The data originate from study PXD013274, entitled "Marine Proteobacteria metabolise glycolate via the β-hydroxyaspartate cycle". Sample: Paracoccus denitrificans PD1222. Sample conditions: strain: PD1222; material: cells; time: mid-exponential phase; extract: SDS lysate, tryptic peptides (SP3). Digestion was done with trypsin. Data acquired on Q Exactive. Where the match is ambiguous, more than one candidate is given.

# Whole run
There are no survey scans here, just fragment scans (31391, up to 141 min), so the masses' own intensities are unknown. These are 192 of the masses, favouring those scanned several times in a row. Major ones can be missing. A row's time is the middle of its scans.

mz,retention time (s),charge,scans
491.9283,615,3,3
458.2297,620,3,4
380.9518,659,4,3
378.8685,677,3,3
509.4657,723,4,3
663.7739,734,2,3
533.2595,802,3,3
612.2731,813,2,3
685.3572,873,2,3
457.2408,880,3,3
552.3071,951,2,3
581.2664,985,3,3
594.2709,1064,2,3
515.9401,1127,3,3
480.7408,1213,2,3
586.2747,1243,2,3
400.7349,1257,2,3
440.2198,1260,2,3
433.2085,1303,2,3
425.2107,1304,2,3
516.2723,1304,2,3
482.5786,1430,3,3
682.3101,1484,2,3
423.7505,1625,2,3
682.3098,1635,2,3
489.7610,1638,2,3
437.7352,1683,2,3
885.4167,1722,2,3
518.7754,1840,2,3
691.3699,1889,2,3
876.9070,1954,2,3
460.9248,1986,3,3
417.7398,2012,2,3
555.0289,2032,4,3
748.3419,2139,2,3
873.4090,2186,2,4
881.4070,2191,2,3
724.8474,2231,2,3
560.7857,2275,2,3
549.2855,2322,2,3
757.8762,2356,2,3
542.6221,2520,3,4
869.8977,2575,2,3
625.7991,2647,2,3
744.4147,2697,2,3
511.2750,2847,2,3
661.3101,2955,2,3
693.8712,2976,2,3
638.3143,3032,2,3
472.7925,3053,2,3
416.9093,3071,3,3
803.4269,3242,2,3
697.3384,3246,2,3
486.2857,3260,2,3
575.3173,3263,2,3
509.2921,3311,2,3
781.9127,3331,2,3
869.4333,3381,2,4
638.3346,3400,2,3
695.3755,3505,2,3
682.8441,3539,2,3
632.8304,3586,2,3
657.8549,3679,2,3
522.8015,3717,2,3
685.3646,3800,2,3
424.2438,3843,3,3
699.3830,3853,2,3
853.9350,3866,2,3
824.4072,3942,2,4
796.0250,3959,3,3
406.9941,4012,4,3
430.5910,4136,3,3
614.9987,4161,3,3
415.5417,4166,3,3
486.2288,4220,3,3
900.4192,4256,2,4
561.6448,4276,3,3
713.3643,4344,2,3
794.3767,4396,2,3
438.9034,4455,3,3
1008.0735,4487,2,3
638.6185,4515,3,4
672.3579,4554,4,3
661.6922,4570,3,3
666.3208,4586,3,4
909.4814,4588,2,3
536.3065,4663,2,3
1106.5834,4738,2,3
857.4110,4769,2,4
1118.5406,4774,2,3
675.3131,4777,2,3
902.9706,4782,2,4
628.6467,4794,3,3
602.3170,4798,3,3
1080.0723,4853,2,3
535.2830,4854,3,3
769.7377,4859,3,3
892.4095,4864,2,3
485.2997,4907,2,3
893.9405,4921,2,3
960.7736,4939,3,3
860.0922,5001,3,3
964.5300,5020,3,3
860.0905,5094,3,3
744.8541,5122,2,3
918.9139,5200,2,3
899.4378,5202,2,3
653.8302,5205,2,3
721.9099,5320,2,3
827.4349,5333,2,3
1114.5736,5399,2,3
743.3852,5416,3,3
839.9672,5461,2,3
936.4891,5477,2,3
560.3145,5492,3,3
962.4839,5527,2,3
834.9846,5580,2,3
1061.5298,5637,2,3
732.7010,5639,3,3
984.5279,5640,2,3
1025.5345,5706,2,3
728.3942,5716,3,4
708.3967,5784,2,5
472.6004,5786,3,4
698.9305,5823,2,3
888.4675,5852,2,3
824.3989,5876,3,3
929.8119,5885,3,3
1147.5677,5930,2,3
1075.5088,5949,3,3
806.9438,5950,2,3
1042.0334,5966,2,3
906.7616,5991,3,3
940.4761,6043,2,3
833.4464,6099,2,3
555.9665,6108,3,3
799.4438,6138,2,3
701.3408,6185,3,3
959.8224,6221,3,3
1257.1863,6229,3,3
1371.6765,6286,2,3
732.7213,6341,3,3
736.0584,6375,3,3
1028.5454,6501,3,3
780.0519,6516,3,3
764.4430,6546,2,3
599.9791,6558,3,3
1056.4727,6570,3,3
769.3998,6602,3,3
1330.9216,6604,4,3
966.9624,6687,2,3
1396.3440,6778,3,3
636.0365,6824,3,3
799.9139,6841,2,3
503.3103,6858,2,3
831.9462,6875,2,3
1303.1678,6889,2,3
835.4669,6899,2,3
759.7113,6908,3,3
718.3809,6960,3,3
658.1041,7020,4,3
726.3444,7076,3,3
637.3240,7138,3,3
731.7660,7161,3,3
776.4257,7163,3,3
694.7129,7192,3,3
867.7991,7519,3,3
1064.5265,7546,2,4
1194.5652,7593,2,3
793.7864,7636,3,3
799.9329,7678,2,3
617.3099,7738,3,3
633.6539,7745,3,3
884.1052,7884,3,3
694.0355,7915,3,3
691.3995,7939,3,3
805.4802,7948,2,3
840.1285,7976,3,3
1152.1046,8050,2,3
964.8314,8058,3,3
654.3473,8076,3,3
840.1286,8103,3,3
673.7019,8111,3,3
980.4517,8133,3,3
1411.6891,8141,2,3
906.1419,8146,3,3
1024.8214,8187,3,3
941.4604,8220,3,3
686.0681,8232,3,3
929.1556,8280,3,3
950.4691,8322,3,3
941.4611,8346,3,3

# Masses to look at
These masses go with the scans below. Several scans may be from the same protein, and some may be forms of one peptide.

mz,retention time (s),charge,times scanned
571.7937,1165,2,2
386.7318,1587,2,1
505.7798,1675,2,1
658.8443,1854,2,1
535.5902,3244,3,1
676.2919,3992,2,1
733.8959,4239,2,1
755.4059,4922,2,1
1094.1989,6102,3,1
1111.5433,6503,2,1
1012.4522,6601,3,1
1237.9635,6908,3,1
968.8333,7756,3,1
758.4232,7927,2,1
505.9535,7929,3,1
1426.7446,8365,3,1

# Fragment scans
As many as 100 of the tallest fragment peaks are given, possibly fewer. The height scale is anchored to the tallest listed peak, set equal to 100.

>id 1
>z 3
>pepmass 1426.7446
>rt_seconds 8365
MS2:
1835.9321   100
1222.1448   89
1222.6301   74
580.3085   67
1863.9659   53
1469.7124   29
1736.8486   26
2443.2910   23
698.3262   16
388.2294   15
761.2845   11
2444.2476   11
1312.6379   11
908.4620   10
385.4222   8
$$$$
Peak labels:
1835.9321,b17
1222.1448,y23(2+)
580.3085,internal-PPGTNI
1863.9659,y17
1469.7124,b13
1736.8486,b16
2443.2910,y23
698.3262,b6
388.2294,y4
1312.6379,y12
908.4620,b8
Ranking:
* VENAHFPISPETFPGIVPPGTNIPLVELEDTTTYTIGVGR: 60%

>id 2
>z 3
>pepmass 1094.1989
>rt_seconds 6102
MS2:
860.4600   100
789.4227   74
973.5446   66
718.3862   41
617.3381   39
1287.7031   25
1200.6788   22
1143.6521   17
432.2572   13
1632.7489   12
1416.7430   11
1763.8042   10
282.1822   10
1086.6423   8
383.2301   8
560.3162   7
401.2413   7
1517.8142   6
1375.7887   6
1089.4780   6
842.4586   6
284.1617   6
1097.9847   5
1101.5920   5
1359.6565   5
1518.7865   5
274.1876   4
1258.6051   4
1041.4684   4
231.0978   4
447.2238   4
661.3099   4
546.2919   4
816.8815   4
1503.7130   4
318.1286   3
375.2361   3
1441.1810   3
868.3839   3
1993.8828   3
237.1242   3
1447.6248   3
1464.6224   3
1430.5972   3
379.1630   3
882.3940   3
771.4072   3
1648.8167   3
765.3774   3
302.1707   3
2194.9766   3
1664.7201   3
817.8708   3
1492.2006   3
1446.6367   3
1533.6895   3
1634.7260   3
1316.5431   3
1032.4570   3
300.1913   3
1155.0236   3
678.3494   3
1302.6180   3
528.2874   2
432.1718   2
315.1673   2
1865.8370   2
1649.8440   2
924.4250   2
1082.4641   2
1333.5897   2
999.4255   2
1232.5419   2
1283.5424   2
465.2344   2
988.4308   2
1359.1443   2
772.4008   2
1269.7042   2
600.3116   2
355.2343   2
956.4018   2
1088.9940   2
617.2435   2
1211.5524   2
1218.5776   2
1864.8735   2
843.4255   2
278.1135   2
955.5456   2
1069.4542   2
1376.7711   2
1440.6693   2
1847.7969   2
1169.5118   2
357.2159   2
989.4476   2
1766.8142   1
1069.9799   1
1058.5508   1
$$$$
Peak labels:
860.4600,y9
789.4227,y8
973.5446,y10
718.3862,y7
617.3381,y6
1287.7031,y14
1200.6788,y13
1143.6521,y12
432.2572,y4
1632.7489,b14
1416.7430,y15
1763.8042,b15
282.1822,b3-H2O
1086.6423,y11
383.2301,b4-H2O
560.3162,y5
401.2413,b4
1517.8142,y16
1089.4780,b20-NH3(2+)
842.4586,y9-H2O
284.1617,internal-SLT-H2O
1097.9847,b20(2+)
1359.6565,y26(2+) isotope
274.1876,y2
1258.6051,y24(2+)
231.0978,internal-TE
661.3099,b6-NH3
546.2919,b5-H2O
816.8815,b14(2+)
1503.7130,b13
318.1286,internal-TES
375.2361,y3
1441.1810,y27(2+) isotope
1993.8828,b17
379.1630,internal-TYN
882.3940,b15(2+)
771.4072,y8-H2O
1648.8167,y17
765.3774,b7
302.1707,internal-SLT
2194.9766,b20
1032.4570,b18-NH3(2+)
300.1913,b3
678.3494,b6
315.1673,internal-SGGL
924.4250,b16-NH3(2+)
465.2344,internal-SLTY
988.4308,b17-H2O(2+)
1359.1443,y26(2+)
772.4008,y8-NH3
1269.7042,y14-H2O
600.3116,y6-NH3
355.2343,internal-GLLA
1088.9940,b20-H2O(2+)
843.4255,y9-NH3
278.1135,internal-YN
955.5456,y10-H2O
1440.6693,y27(2+)
1847.7969,b16-NH3
357.2159,internal-LAAT
Ranking:
* VSLTYNSPIEHDFEMTESGGLLAATGQGTVR: 99%

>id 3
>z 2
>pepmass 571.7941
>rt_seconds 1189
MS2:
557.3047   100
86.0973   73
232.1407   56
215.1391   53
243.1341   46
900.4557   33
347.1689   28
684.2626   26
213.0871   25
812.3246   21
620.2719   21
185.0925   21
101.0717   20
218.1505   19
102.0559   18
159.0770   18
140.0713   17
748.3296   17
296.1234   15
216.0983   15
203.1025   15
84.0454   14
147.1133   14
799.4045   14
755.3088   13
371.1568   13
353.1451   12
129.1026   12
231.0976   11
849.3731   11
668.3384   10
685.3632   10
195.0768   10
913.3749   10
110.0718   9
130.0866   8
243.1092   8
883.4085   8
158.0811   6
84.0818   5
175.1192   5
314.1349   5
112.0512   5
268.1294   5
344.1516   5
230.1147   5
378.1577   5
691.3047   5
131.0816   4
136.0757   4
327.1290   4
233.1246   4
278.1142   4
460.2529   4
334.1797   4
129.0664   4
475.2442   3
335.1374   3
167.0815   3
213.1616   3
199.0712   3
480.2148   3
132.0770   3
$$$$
Peak labels:
557.3047,y5
86.0973,imm(L/I)
232.1407,y2
215.1391,a2
243.1341,b2
900.4557,y8
347.1689,y3
213.0871,internal-ET-H2O
101.0717,imm(Q)
102.0559,imm(E)
216.0983,internal-TN
203.1025,internal-ET-CO
84.0454,imm(E-H2O)
799.4045,y7
231.0976,internal-ET
668.3384,y6-NH3
685.3632,y6
243.1092,internal-NQ
175.1192,y1
460.2529,y4
334.1797,y6-H2O(2+)
Ranking:
* LETNQPIDGR: 99%

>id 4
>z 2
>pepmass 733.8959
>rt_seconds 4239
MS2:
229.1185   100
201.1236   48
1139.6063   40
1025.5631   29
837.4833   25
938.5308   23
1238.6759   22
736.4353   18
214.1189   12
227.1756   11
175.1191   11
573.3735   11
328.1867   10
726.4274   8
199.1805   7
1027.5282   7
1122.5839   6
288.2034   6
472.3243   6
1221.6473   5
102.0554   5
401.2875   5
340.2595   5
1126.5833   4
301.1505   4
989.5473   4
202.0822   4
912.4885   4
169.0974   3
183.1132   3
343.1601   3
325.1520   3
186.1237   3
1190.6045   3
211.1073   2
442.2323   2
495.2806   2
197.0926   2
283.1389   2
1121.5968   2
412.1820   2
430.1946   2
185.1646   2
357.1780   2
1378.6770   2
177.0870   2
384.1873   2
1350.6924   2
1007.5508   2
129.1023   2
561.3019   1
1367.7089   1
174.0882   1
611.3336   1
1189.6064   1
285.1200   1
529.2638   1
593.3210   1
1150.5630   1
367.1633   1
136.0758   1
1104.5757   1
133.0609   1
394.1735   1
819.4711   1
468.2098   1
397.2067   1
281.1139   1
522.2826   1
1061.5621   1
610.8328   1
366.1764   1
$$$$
Peak labels:
229.1185,b2
201.1236,a2
1139.6063,y10
1025.5631,y9
837.4833,y7
938.5308,y8
1238.6759,y11
736.4353,y6
214.1189,internal-VN
175.1191,y1
573.3735,y5
328.1867,b3
1122.5839,y10-NH3
288.2034,y2
472.3243,y4
1221.6473,y11-NH3
102.0554,imm(E)
401.2875,y3
301.1505,internal-VNS
202.0822,internal-NS
343.1601,internal-EVN
325.1520,internal-EVN-H2O
186.1237,internal-VN-CO
211.1073,b2-H2O
442.2323,b4
283.1389,internal-VNS-H2O
1121.5968,y10-H2O
430.1946,internal-EVNS
1350.6924,y12-NH3
1007.5508,y9-H2O
561.3019,y10-H2O(2+)
1367.7089,y12
174.0882,internal-NS-CO
611.3336,y11-NH3(2+)
529.2638,b5
136.0758,imm(Y)
819.4711,y7-H2O
610.8328,y11-H2O(2+)
Ranking:
* VEVNSTTYTALLR: 99%
Probable second peptide in the scan: IILVDGEPVGAINR [z=2] - b2 227.1756, b3 340.2595, y7 726.4274, y9 912.4885, y11 1126.5833

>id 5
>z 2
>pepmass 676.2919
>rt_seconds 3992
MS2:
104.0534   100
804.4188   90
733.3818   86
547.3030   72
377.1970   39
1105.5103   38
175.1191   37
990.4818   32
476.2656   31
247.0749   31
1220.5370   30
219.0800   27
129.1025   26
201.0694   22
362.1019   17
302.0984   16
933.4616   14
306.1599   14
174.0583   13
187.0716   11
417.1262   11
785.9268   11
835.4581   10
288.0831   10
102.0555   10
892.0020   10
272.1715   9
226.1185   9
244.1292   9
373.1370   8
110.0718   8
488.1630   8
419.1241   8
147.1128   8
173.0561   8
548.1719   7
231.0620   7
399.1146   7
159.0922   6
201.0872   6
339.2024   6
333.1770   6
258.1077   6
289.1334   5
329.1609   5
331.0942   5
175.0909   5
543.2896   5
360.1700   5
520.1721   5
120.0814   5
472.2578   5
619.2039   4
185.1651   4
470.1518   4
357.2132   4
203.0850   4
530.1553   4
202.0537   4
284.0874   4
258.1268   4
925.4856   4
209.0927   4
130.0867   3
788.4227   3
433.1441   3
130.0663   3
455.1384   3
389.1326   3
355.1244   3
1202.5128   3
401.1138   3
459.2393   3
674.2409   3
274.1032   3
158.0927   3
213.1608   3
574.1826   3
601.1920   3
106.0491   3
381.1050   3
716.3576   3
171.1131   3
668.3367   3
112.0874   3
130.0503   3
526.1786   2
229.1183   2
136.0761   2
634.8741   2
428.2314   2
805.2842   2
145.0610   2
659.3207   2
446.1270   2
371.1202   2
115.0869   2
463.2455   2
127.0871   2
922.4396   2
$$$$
Peak labels:
104.0534,imm(M)
804.4188,y7
733.3818,y6
547.3030,y5
377.1970,y3
1105.5103,y10
175.1191,y1
990.4818,y9
476.2656,y4
247.0749,b2
1220.5370,y11
219.0800,a2
362.1019,b3
302.0984,internal-DGE
933.4616,y8
306.1599,y2
187.0716,internal-GE
417.1262,internal-DDGE
288.0831,internal-DDG
102.0555,imm(E)
373.1370,internal-DGEA
419.1241,b4
173.0561,internal-DG
548.1719,b5
231.0620,internal-DD
159.0922,imm(W)
201.0872,internal-EA
258.1077,internal-GEA
289.1334,y2-NH3
329.1609,internal-AWA
175.0909,internal-AM-CO
360.1700,y3-NH3
520.1721,a5
619.2039,b6
203.0850,internal-AM
530.1553,b5-H2O
284.0874,internal-DGE-H2O
401.1138,b4-H2O
459.2393,y4-NH3
158.0927,y1-NH3
601.1920,b6-H2O
716.3576,y6-NH3
171.1131,internal-AV
112.0874,imm(R-NH3)
428.2314,internal-AWAV
805.2842,b7
145.0610,internal-DG-CO
Ranking:
* MDDGEAWAVAMR: 99%

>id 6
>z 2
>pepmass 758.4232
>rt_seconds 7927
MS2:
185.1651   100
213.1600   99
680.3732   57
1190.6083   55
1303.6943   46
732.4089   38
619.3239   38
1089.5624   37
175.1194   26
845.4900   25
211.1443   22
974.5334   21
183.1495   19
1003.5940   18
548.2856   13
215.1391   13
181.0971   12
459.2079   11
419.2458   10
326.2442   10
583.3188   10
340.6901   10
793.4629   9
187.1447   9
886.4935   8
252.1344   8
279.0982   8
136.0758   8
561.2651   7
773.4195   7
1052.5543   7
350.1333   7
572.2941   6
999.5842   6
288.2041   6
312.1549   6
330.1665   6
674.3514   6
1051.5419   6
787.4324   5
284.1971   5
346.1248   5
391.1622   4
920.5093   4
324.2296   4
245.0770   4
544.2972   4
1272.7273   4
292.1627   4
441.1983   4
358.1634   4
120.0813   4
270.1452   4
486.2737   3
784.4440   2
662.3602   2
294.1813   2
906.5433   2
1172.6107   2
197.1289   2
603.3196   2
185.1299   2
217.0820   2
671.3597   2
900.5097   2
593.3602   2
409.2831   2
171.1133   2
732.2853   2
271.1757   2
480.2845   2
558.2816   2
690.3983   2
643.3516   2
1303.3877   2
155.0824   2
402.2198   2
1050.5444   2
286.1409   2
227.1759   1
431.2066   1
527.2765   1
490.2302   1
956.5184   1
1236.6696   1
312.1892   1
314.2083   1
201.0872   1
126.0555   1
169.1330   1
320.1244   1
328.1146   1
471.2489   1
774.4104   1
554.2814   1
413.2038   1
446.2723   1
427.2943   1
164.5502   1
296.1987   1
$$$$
Peak labels:
185.1651,a2
213.1600,b2
1190.6083,y10
1303.6943,y11
732.4089,y6
619.3239,y5
1089.5624,y9
175.1194,y1
845.4900,y7
974.5334,y8
548.2856,y4
215.1391,internal-LT
459.2079,internal-LTDE
419.2458,y3
326.2442,b3
187.1447,internal-LT-CO
288.2041,y2
312.1549,internal-LTD-H2O
330.1665,internal-LTD
346.1248,internal-TDE
245.0770,internal-DE
358.1634,internal-DEL
784.4440,b7
1172.6107,y10-H2O
197.1289,internal-LT-H2O
185.1299,internal-IA
217.0820,internal-TD
671.3597,b6
409.2831,b4-H2O
271.1757,y2-NH3
643.3516,y11-H2O(2+)
402.2198,y3-NH3
227.1759,internal-LI
956.5184,y8-H2O
314.2083,internal-VLT
201.0872,internal-AE
328.1146,internal-TDE-H2O
471.2489,internal-DELI
427.2943,b4
296.1987,internal-VLT-H2O
Ranking:
* LVLTDELIAEMLR: 99%

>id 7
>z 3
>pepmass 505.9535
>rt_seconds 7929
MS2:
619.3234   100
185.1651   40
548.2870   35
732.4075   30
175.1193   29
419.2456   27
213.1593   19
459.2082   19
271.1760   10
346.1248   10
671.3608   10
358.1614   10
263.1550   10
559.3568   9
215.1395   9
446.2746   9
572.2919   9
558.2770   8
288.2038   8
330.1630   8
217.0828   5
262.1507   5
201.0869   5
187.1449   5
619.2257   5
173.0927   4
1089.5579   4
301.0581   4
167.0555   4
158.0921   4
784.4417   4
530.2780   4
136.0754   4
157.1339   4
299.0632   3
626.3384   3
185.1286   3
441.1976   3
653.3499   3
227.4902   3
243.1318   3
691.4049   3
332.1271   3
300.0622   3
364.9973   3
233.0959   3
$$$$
Same neutral mass as scan 6, at another charge and at about the same time. Recurring here: that scan's b7, y1, y2, y3, y4, y5, y6 and y9.
Peak labels:
619.3234,y5
185.1651,a2
548.2870,y4
732.4075,y6
175.1193,y1
419.2456,y3
213.1593,b2
459.2082,internal-LTDE
271.1760,y2-NH3
346.1248,internal-TDE
671.3608,b6
358.1614,internal-DEL
215.1395,internal-LT
288.2038,y2
217.0828,internal-TD
201.0869,internal-AE
187.1449,internal-LT-CO
173.0927,internal-AE-CO
1089.5579,y9
158.0921,y1-NH3
784.4417,b7
530.2780,y4-H2O
157.1339,internal-IA-CO
185.1286,internal-IA
653.3499,b6-H2O
243.1318,internal-EL
332.1271,internal-AEM
Ranking:
* LVLTDELIAEMLR: 99%

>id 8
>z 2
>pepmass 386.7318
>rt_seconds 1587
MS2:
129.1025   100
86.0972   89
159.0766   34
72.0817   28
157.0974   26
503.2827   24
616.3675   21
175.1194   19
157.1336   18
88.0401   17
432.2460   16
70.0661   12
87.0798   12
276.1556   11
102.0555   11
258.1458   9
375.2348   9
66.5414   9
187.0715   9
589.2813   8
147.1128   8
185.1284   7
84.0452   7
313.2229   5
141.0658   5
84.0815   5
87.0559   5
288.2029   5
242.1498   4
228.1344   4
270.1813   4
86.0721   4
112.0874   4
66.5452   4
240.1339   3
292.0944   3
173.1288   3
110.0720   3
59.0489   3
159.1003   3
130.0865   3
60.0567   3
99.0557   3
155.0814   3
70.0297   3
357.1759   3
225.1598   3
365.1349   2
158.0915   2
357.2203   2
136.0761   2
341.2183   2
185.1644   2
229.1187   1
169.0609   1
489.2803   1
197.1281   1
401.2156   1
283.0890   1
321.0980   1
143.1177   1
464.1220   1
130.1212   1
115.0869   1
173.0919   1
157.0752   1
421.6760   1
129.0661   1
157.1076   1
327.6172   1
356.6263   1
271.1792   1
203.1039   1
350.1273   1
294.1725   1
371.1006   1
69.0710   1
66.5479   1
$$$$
Peak labels:
129.1025,a2
86.0972,imm(L/I)
72.0817,imm(V)
157.0974,b2
503.2827,y5
616.3675,y6
157.1336,internal-LA-CO
432.2460,y4
276.1556,y2
102.0555,imm(E)
258.1458,y2-H2O
147.1128,y1
185.1284,internal-LA
84.0452,imm(E-H2O)
313.2229,a4
84.0815,imm(K-NH3)
242.1498,internal-LAG
228.1344,internal-AGV
270.1813,b3
130.0865,y1-NH3
357.1759,internal-AGVE
341.2183,b4
229.1187,internal-VE
129.0661,internal-AG
Ranking:
* GVLAGVEK: 99%

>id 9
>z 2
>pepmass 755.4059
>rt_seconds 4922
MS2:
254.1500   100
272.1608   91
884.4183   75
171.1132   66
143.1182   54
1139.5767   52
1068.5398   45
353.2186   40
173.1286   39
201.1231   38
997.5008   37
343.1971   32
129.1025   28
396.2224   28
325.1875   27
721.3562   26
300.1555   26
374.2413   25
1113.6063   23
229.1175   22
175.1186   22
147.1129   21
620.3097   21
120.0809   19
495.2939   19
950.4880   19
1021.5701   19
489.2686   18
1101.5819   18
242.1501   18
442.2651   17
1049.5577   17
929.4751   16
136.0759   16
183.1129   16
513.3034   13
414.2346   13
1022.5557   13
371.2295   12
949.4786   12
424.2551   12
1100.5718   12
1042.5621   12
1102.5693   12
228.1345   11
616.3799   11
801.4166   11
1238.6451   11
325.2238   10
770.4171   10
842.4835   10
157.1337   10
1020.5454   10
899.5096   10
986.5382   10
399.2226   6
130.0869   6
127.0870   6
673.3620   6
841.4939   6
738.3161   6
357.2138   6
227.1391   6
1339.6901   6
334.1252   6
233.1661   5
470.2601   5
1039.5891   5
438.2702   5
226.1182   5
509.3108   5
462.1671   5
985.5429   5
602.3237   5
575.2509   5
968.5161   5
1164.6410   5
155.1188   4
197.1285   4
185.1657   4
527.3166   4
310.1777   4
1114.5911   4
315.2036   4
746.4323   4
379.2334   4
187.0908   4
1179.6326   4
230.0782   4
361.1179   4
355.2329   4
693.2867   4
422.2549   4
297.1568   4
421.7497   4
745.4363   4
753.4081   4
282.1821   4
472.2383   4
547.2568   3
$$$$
Peak labels:
254.1500,b3-H2O
272.1608,b3
884.4183,y7
171.1132,b2
143.1182,a2
1139.5767,y10
1068.5398,y9
353.2186,b4-H2O
173.1286,internal-VT-CO
201.1231,internal-VT
997.5008,y8
343.1971,internal-TVAA
129.1025,y1-H2O
721.3562,y6
374.2413,y3
147.1129,y1
620.3097,y5
495.2939,b6-H2O
489.2686,y4
242.1501,internal-VAA
442.2651,b5
136.0759,imm(Y)
183.1129,internal-VT-H2O
513.3034,b6
371.2295,b4
424.2551,b5-H2O
228.1345,internal-NI
1238.6451,y11
130.0869,y1-NH3
357.2138,y3-NH3
1339.6901,y12
462.1671,internal-TMDN
230.0782,internal-DN
361.1179,internal-MDN
355.2329,internal-VAAI
472.2383,y4-NH3
Ranking:
* AVTVAAIYTMDNIK: 99%

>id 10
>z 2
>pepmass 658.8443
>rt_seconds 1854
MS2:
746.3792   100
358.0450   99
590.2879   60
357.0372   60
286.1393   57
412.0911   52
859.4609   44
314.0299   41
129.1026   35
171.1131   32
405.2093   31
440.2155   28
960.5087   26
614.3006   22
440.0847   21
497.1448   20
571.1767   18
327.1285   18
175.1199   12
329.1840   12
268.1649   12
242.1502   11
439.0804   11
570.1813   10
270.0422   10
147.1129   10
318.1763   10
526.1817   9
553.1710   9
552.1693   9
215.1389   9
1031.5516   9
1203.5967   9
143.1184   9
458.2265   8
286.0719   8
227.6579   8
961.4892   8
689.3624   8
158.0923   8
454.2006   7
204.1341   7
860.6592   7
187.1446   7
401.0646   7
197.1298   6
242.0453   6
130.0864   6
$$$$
Peak labels:
746.3792,y8
590.2879,y6
286.1393,b3
859.4609,y9
129.1026,y1-H2O
171.1131,b2
405.2093,y4
440.2155,b5-H2O
960.5087,y10
147.1129,y1
318.1763,y3
215.1389,internal-TL
1031.5516,y11
1203.5967,y13
143.1184,a2
458.2265,b5
689.3624,y7
187.1446,internal-TL-CO
197.1298,internal-TL-H2O
130.0864,y1-NH3
Ranking:
* LGDATLGVGQSGNK: 99%

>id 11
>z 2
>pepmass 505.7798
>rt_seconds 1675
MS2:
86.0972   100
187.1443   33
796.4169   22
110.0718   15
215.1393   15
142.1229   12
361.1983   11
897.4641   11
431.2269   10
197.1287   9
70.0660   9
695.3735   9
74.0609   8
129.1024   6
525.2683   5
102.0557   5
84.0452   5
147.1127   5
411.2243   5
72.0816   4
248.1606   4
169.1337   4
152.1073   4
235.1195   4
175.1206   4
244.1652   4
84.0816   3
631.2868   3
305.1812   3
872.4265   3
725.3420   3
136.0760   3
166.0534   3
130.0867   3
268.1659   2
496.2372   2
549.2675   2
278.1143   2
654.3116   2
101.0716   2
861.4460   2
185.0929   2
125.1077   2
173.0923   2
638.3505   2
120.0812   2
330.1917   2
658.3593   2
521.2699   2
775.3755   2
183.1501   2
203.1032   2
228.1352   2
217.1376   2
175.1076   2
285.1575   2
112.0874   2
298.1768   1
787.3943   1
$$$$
Peak labels:
86.0972,imm(L/I)
187.1443,a2
796.4169,y7
215.1393,b2
897.4641,y8
197.1287,b2-H2O
695.3735,y6
74.0609,imm(T)
129.1024,y1-H2O
525.2683,y4
147.1127,y1
411.2243,y3
248.1606,y2
84.0816,imm(K-NH3)
136.0760,imm(Y)
130.0867,y1-NH3
278.1143,internal-NY
185.0929,internal-TT-H2O
638.3505,y5
203.1032,internal-TT
228.1352,internal-IN
175.1076,internal-TT-CO
285.1575,internal-GIN
298.1768,b3-H2O
Ranking:
* ITTGINYTK: 99%

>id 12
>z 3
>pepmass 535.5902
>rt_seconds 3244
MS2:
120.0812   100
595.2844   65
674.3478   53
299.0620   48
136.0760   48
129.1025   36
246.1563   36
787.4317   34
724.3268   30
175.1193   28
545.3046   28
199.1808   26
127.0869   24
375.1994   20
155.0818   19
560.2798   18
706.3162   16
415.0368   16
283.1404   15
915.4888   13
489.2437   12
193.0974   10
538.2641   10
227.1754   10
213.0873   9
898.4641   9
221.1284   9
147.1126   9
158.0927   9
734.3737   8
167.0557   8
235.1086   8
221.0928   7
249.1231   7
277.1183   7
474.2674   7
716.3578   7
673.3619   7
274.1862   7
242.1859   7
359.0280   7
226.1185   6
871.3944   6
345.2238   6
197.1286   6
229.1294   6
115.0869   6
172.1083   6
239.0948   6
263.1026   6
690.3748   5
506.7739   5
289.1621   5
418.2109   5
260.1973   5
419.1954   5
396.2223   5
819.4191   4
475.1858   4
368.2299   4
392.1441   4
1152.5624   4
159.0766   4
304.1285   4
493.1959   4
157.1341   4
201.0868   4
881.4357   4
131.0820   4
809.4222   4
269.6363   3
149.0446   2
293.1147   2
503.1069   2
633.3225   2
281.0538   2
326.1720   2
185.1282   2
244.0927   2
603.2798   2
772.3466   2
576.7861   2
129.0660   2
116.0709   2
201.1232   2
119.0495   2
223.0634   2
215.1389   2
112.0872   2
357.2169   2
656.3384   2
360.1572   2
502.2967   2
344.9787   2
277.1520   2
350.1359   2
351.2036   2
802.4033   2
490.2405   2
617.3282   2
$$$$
Peak labels:
120.0812,imm(F)
595.2844,y5
136.0760,imm(Y)
246.1563,y2
724.3268,y6
175.1193,y1
375.1994,y3
706.3162,y6-H2O
538.2641,y4
158.0927,y1-NH3
734.3737,b6
716.3578,b6-H2O
242.1859,b2
871.3944,y7
229.1294,y2-NH3
392.1441,internal-DFE
493.1959,internal-DFET
881.4357,b7
269.6363,y4(2+)
633.3225,b5
112.0872,imm(R-NH3)
357.2169,b3
350.1359,internal-EGY
Ranking:
* LKDFETFEGYEAR: 99%
Probable second peptide in the scan: LKDLGYELGDNQLK [z=3] - y1 147.1126, y2 260.1973, y4 502.2967, y5 617.3282, y6 674.3478, y7 787.4317

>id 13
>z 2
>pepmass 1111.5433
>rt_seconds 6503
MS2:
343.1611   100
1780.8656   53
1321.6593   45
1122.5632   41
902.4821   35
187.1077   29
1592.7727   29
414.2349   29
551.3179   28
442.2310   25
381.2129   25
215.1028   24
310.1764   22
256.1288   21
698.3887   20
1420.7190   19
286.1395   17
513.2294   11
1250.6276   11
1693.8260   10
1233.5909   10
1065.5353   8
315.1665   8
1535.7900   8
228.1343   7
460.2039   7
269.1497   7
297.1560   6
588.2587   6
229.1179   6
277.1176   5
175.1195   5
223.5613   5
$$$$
Peak labels:
343.1611,b4
1780.8656,y17
1321.6593,y12
1122.5632,y10
902.4821,y8
187.1077,a2
1592.7727,y15
414.2349,a5
551.3179,y5
442.2310,b5
381.2129,y3
215.1028,b2
310.1764,y2
698.3887,y6
1420.7190,y13
286.1395,b3
1250.6276,y11
1693.8260,y16
1233.5909,y11-NH3
1065.5353,y9
315.1665,a4
228.1343,internal-VAG
Ranking:
* DVAGVSTGDVAQGYGFFGLAYK: 99%

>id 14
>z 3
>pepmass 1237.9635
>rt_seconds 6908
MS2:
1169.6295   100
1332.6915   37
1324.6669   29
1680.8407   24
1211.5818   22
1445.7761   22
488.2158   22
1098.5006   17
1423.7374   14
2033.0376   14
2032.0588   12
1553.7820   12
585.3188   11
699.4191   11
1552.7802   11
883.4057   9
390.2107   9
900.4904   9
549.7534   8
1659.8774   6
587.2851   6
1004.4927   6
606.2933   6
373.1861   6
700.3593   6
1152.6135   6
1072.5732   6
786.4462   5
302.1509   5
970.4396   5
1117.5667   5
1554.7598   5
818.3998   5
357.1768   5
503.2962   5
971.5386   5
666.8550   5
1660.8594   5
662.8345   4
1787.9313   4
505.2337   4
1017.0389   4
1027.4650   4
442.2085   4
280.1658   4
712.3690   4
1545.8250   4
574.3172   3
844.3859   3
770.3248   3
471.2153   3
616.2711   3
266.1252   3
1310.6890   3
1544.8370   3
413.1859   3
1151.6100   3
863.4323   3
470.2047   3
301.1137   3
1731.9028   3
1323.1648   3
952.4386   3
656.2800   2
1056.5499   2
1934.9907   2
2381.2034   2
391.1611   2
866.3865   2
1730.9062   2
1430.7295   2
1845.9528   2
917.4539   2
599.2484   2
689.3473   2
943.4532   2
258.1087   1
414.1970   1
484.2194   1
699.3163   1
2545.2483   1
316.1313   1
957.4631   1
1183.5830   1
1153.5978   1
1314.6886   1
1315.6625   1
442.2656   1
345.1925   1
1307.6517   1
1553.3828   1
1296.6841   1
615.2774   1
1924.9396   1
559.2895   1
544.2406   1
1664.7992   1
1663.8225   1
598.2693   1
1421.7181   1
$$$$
Peak labels:
1169.6295,y12
1332.6915,y13
1324.6669,b12
1680.8407,b15
1211.5818,b11
1445.7761,y14
488.2158,internal-PFGAD
1098.5006,b10
1423.7374,b13
2032.0588,y20
1553.7820,b14 isotope
585.3188,y12(2+)
699.4191,y7
1552.7802,b14
883.4057,b7
390.2107,y4
900.4904,y9
549.7534,b10(2+)
1659.8774,y16
587.2851,internal-PFGADV
606.2933,b11(2+)
373.1861,y4-NH3
1152.6135,y12-NH3
1072.5732,y11
786.4462,y8
302.1509,internal-PFG
970.4396,b8
357.1768,internal-ENL
503.2962,y5
971.5386,y10
666.8550,y13(2+)
662.8345,b12(2+)
1787.9313,y18
505.2337,b9-H2O(2+)
1027.4650,b9
442.2085,b7(2+)
712.3690,b13(2+)
770.3248,b6
266.1252,b2
1544.8370,y15
1151.6100,y12-H2O
1731.9028,y17 isotope
952.4386,b8-H2O
656.2800,b5
1934.9907,y19
391.1611,internal-FNE
866.3865,b7-NH3
1730.9062,y17
258.1087,internal-EQ
1183.5830,a11
1314.6886,y13-H2O
1315.6625,y13-NH3
1307.6517,b12-NH3
1924.9396,b17
1663.8225,b15-NH3
Ranking:
* HQFNENLSGALIVEQPFGADVLYPTANSPVLGGTR: 99%

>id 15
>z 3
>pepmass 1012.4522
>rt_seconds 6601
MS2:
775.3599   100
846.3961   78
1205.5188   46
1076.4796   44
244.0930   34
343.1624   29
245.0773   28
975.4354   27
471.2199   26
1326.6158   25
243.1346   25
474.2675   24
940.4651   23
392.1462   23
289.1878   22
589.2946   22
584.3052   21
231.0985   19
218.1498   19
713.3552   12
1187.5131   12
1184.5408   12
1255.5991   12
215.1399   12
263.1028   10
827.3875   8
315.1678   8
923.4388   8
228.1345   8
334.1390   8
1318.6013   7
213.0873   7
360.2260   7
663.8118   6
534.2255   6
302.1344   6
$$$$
Peak labels:
775.3599,y8
846.3961,y9
1205.5188,y12
1076.4796,y11
244.0930,b3
343.1624,b4
245.0773,internal-DE
975.4354,y10
471.2199,b5
1326.6158,b13
243.1346,internal-IE
474.2675,y5
940.4651,b9
392.1462,internal-FDE
289.1878,y3
589.2946,y6
584.3052,b6
231.0985,internal-ET
218.1498,y2
713.3552,b7
1187.5131,y12-H2O
1184.5408,b11
1255.5991,b12
215.1399,internal-IE-CO
263.1028,internal-FD
827.3875,b8
315.1678,a4
923.4388,b9-NH3
228.1345,internal-VQ
334.1390,internal-AFD
1318.6013,y13
213.0873,internal-ET-H2O
360.2260,y4
302.1344,internal-TEA
Ranking:
* DAGVQIENLDEAAFDEIETEAGEDNAAAK: 90%

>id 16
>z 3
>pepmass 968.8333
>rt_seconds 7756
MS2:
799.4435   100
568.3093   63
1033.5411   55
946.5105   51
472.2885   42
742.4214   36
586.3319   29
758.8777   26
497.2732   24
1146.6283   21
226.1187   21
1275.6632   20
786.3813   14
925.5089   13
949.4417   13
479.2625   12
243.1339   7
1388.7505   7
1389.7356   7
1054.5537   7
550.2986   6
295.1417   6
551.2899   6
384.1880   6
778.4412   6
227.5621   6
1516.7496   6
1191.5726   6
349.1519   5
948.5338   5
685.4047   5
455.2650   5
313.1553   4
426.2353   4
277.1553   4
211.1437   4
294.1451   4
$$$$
Peak labels:
799.4435,y8
568.3093,b6
1033.5411,y10
946.5105,y9
472.2885,y4
742.4214,y7
586.3319,y5
497.2732,b5
1146.6283,y11
226.1187,internal-PQ
1275.6632,y12
925.5089,b9
479.2625,b5-H2O
243.1339,internal-LE
1388.7505,y13
1054.5537,b10
550.2986,b6-H2O
551.2899,b6-NH3
384.1880,b4
778.4412,b8
1516.7496,b14
349.1519,internal-SFGG
685.4047,y6
455.2650,y4-NH3
426.2353,internal-PQSL
277.1553,internal-YL
211.1437,internal-PL
Ranking:
* APQSLAPLFEQGNYLELSFGGVNPTVR: 99%

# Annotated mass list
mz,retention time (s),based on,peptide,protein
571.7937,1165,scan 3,LETNQPIDGR,rimP
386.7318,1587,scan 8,GVLAGVEK,rimP
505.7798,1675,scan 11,ITTGINYTK,Membrane protein involved in aromatic hydrocarbon degradation (A1AZK8)
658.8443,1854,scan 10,LGDATLGVGQSGNK,Membrane protein involved in aromatic hydrocarbon degradation (A1AZK8)
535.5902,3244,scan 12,LKDFETFEGYEAR,rimP
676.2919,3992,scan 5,MDDGEAWAVAMR,Membrane protein involved in aromatic hydrocarbon degradation (A1AZK8)
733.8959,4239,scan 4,VEVNSTTYTALLR,Membrane protein involved in aromatic hydrocarbon degradation (A1AZK8)
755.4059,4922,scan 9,AVTVAAIYTMDNIK,Membrane protein involved in aromatic hydrocarbon degradation (A1AZK8)
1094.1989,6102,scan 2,VSLTYNSPIEHDFEMTESGGLLAATGQGTVR,Membrane protein involved in aromatic hydrocarbon degradation (A1AZK8)
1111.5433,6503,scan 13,DVAGVSTGDVAQGYGFFGLAYK,Membrane protein involved in aromatic hydrocarbon degradation (A1AZK8)
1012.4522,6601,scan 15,DAGVQIENLDEAAFDEIETEAGEDNAAAK,rimP
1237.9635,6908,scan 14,HQFNENLSGALIVEQPFGADVLYPTANSPVLGGTR,Membrane protein involved in aromatic hydrocarbon degradation (A1AZK8)
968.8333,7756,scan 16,APQSLAPLFEQGNYLELSFGGVNPTVR,Membrane protein involved in aromatic hydrocarbon degradation (A1AZK8)
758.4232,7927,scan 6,LVLTDELIAEMLR,rimP
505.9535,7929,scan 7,LVLTDELIAEMLR,rimP
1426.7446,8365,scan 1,VENAHFPISPETFPGIVPPGTNIPLVELEDTTTYTIGVGR (uncertain),"Membrane protein involved in aromatic hydrocarbon degradation (A1AZK8), if the peptide is right"

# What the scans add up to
- Scans 2, 4, 5, 9, 10, 11, 13, 14 and 16: 9 peptides of Membrane protein involved in aromatic hydrocarbon degradation (Pden_0590, A1AZK8). These scans cover residues 26-52, 55-124, 186-216, 327-363 and 369-380 of its 385 residues. Scan 1 may belong here too.
- Scans 3, 6, 7, 8, 12 and 15: 5 peptides of Ribosome maturation factor RimP (rimP, A1B584). These scans cover residues 95-117, 122-129, 161-173 and 177-205 of its 206 residues.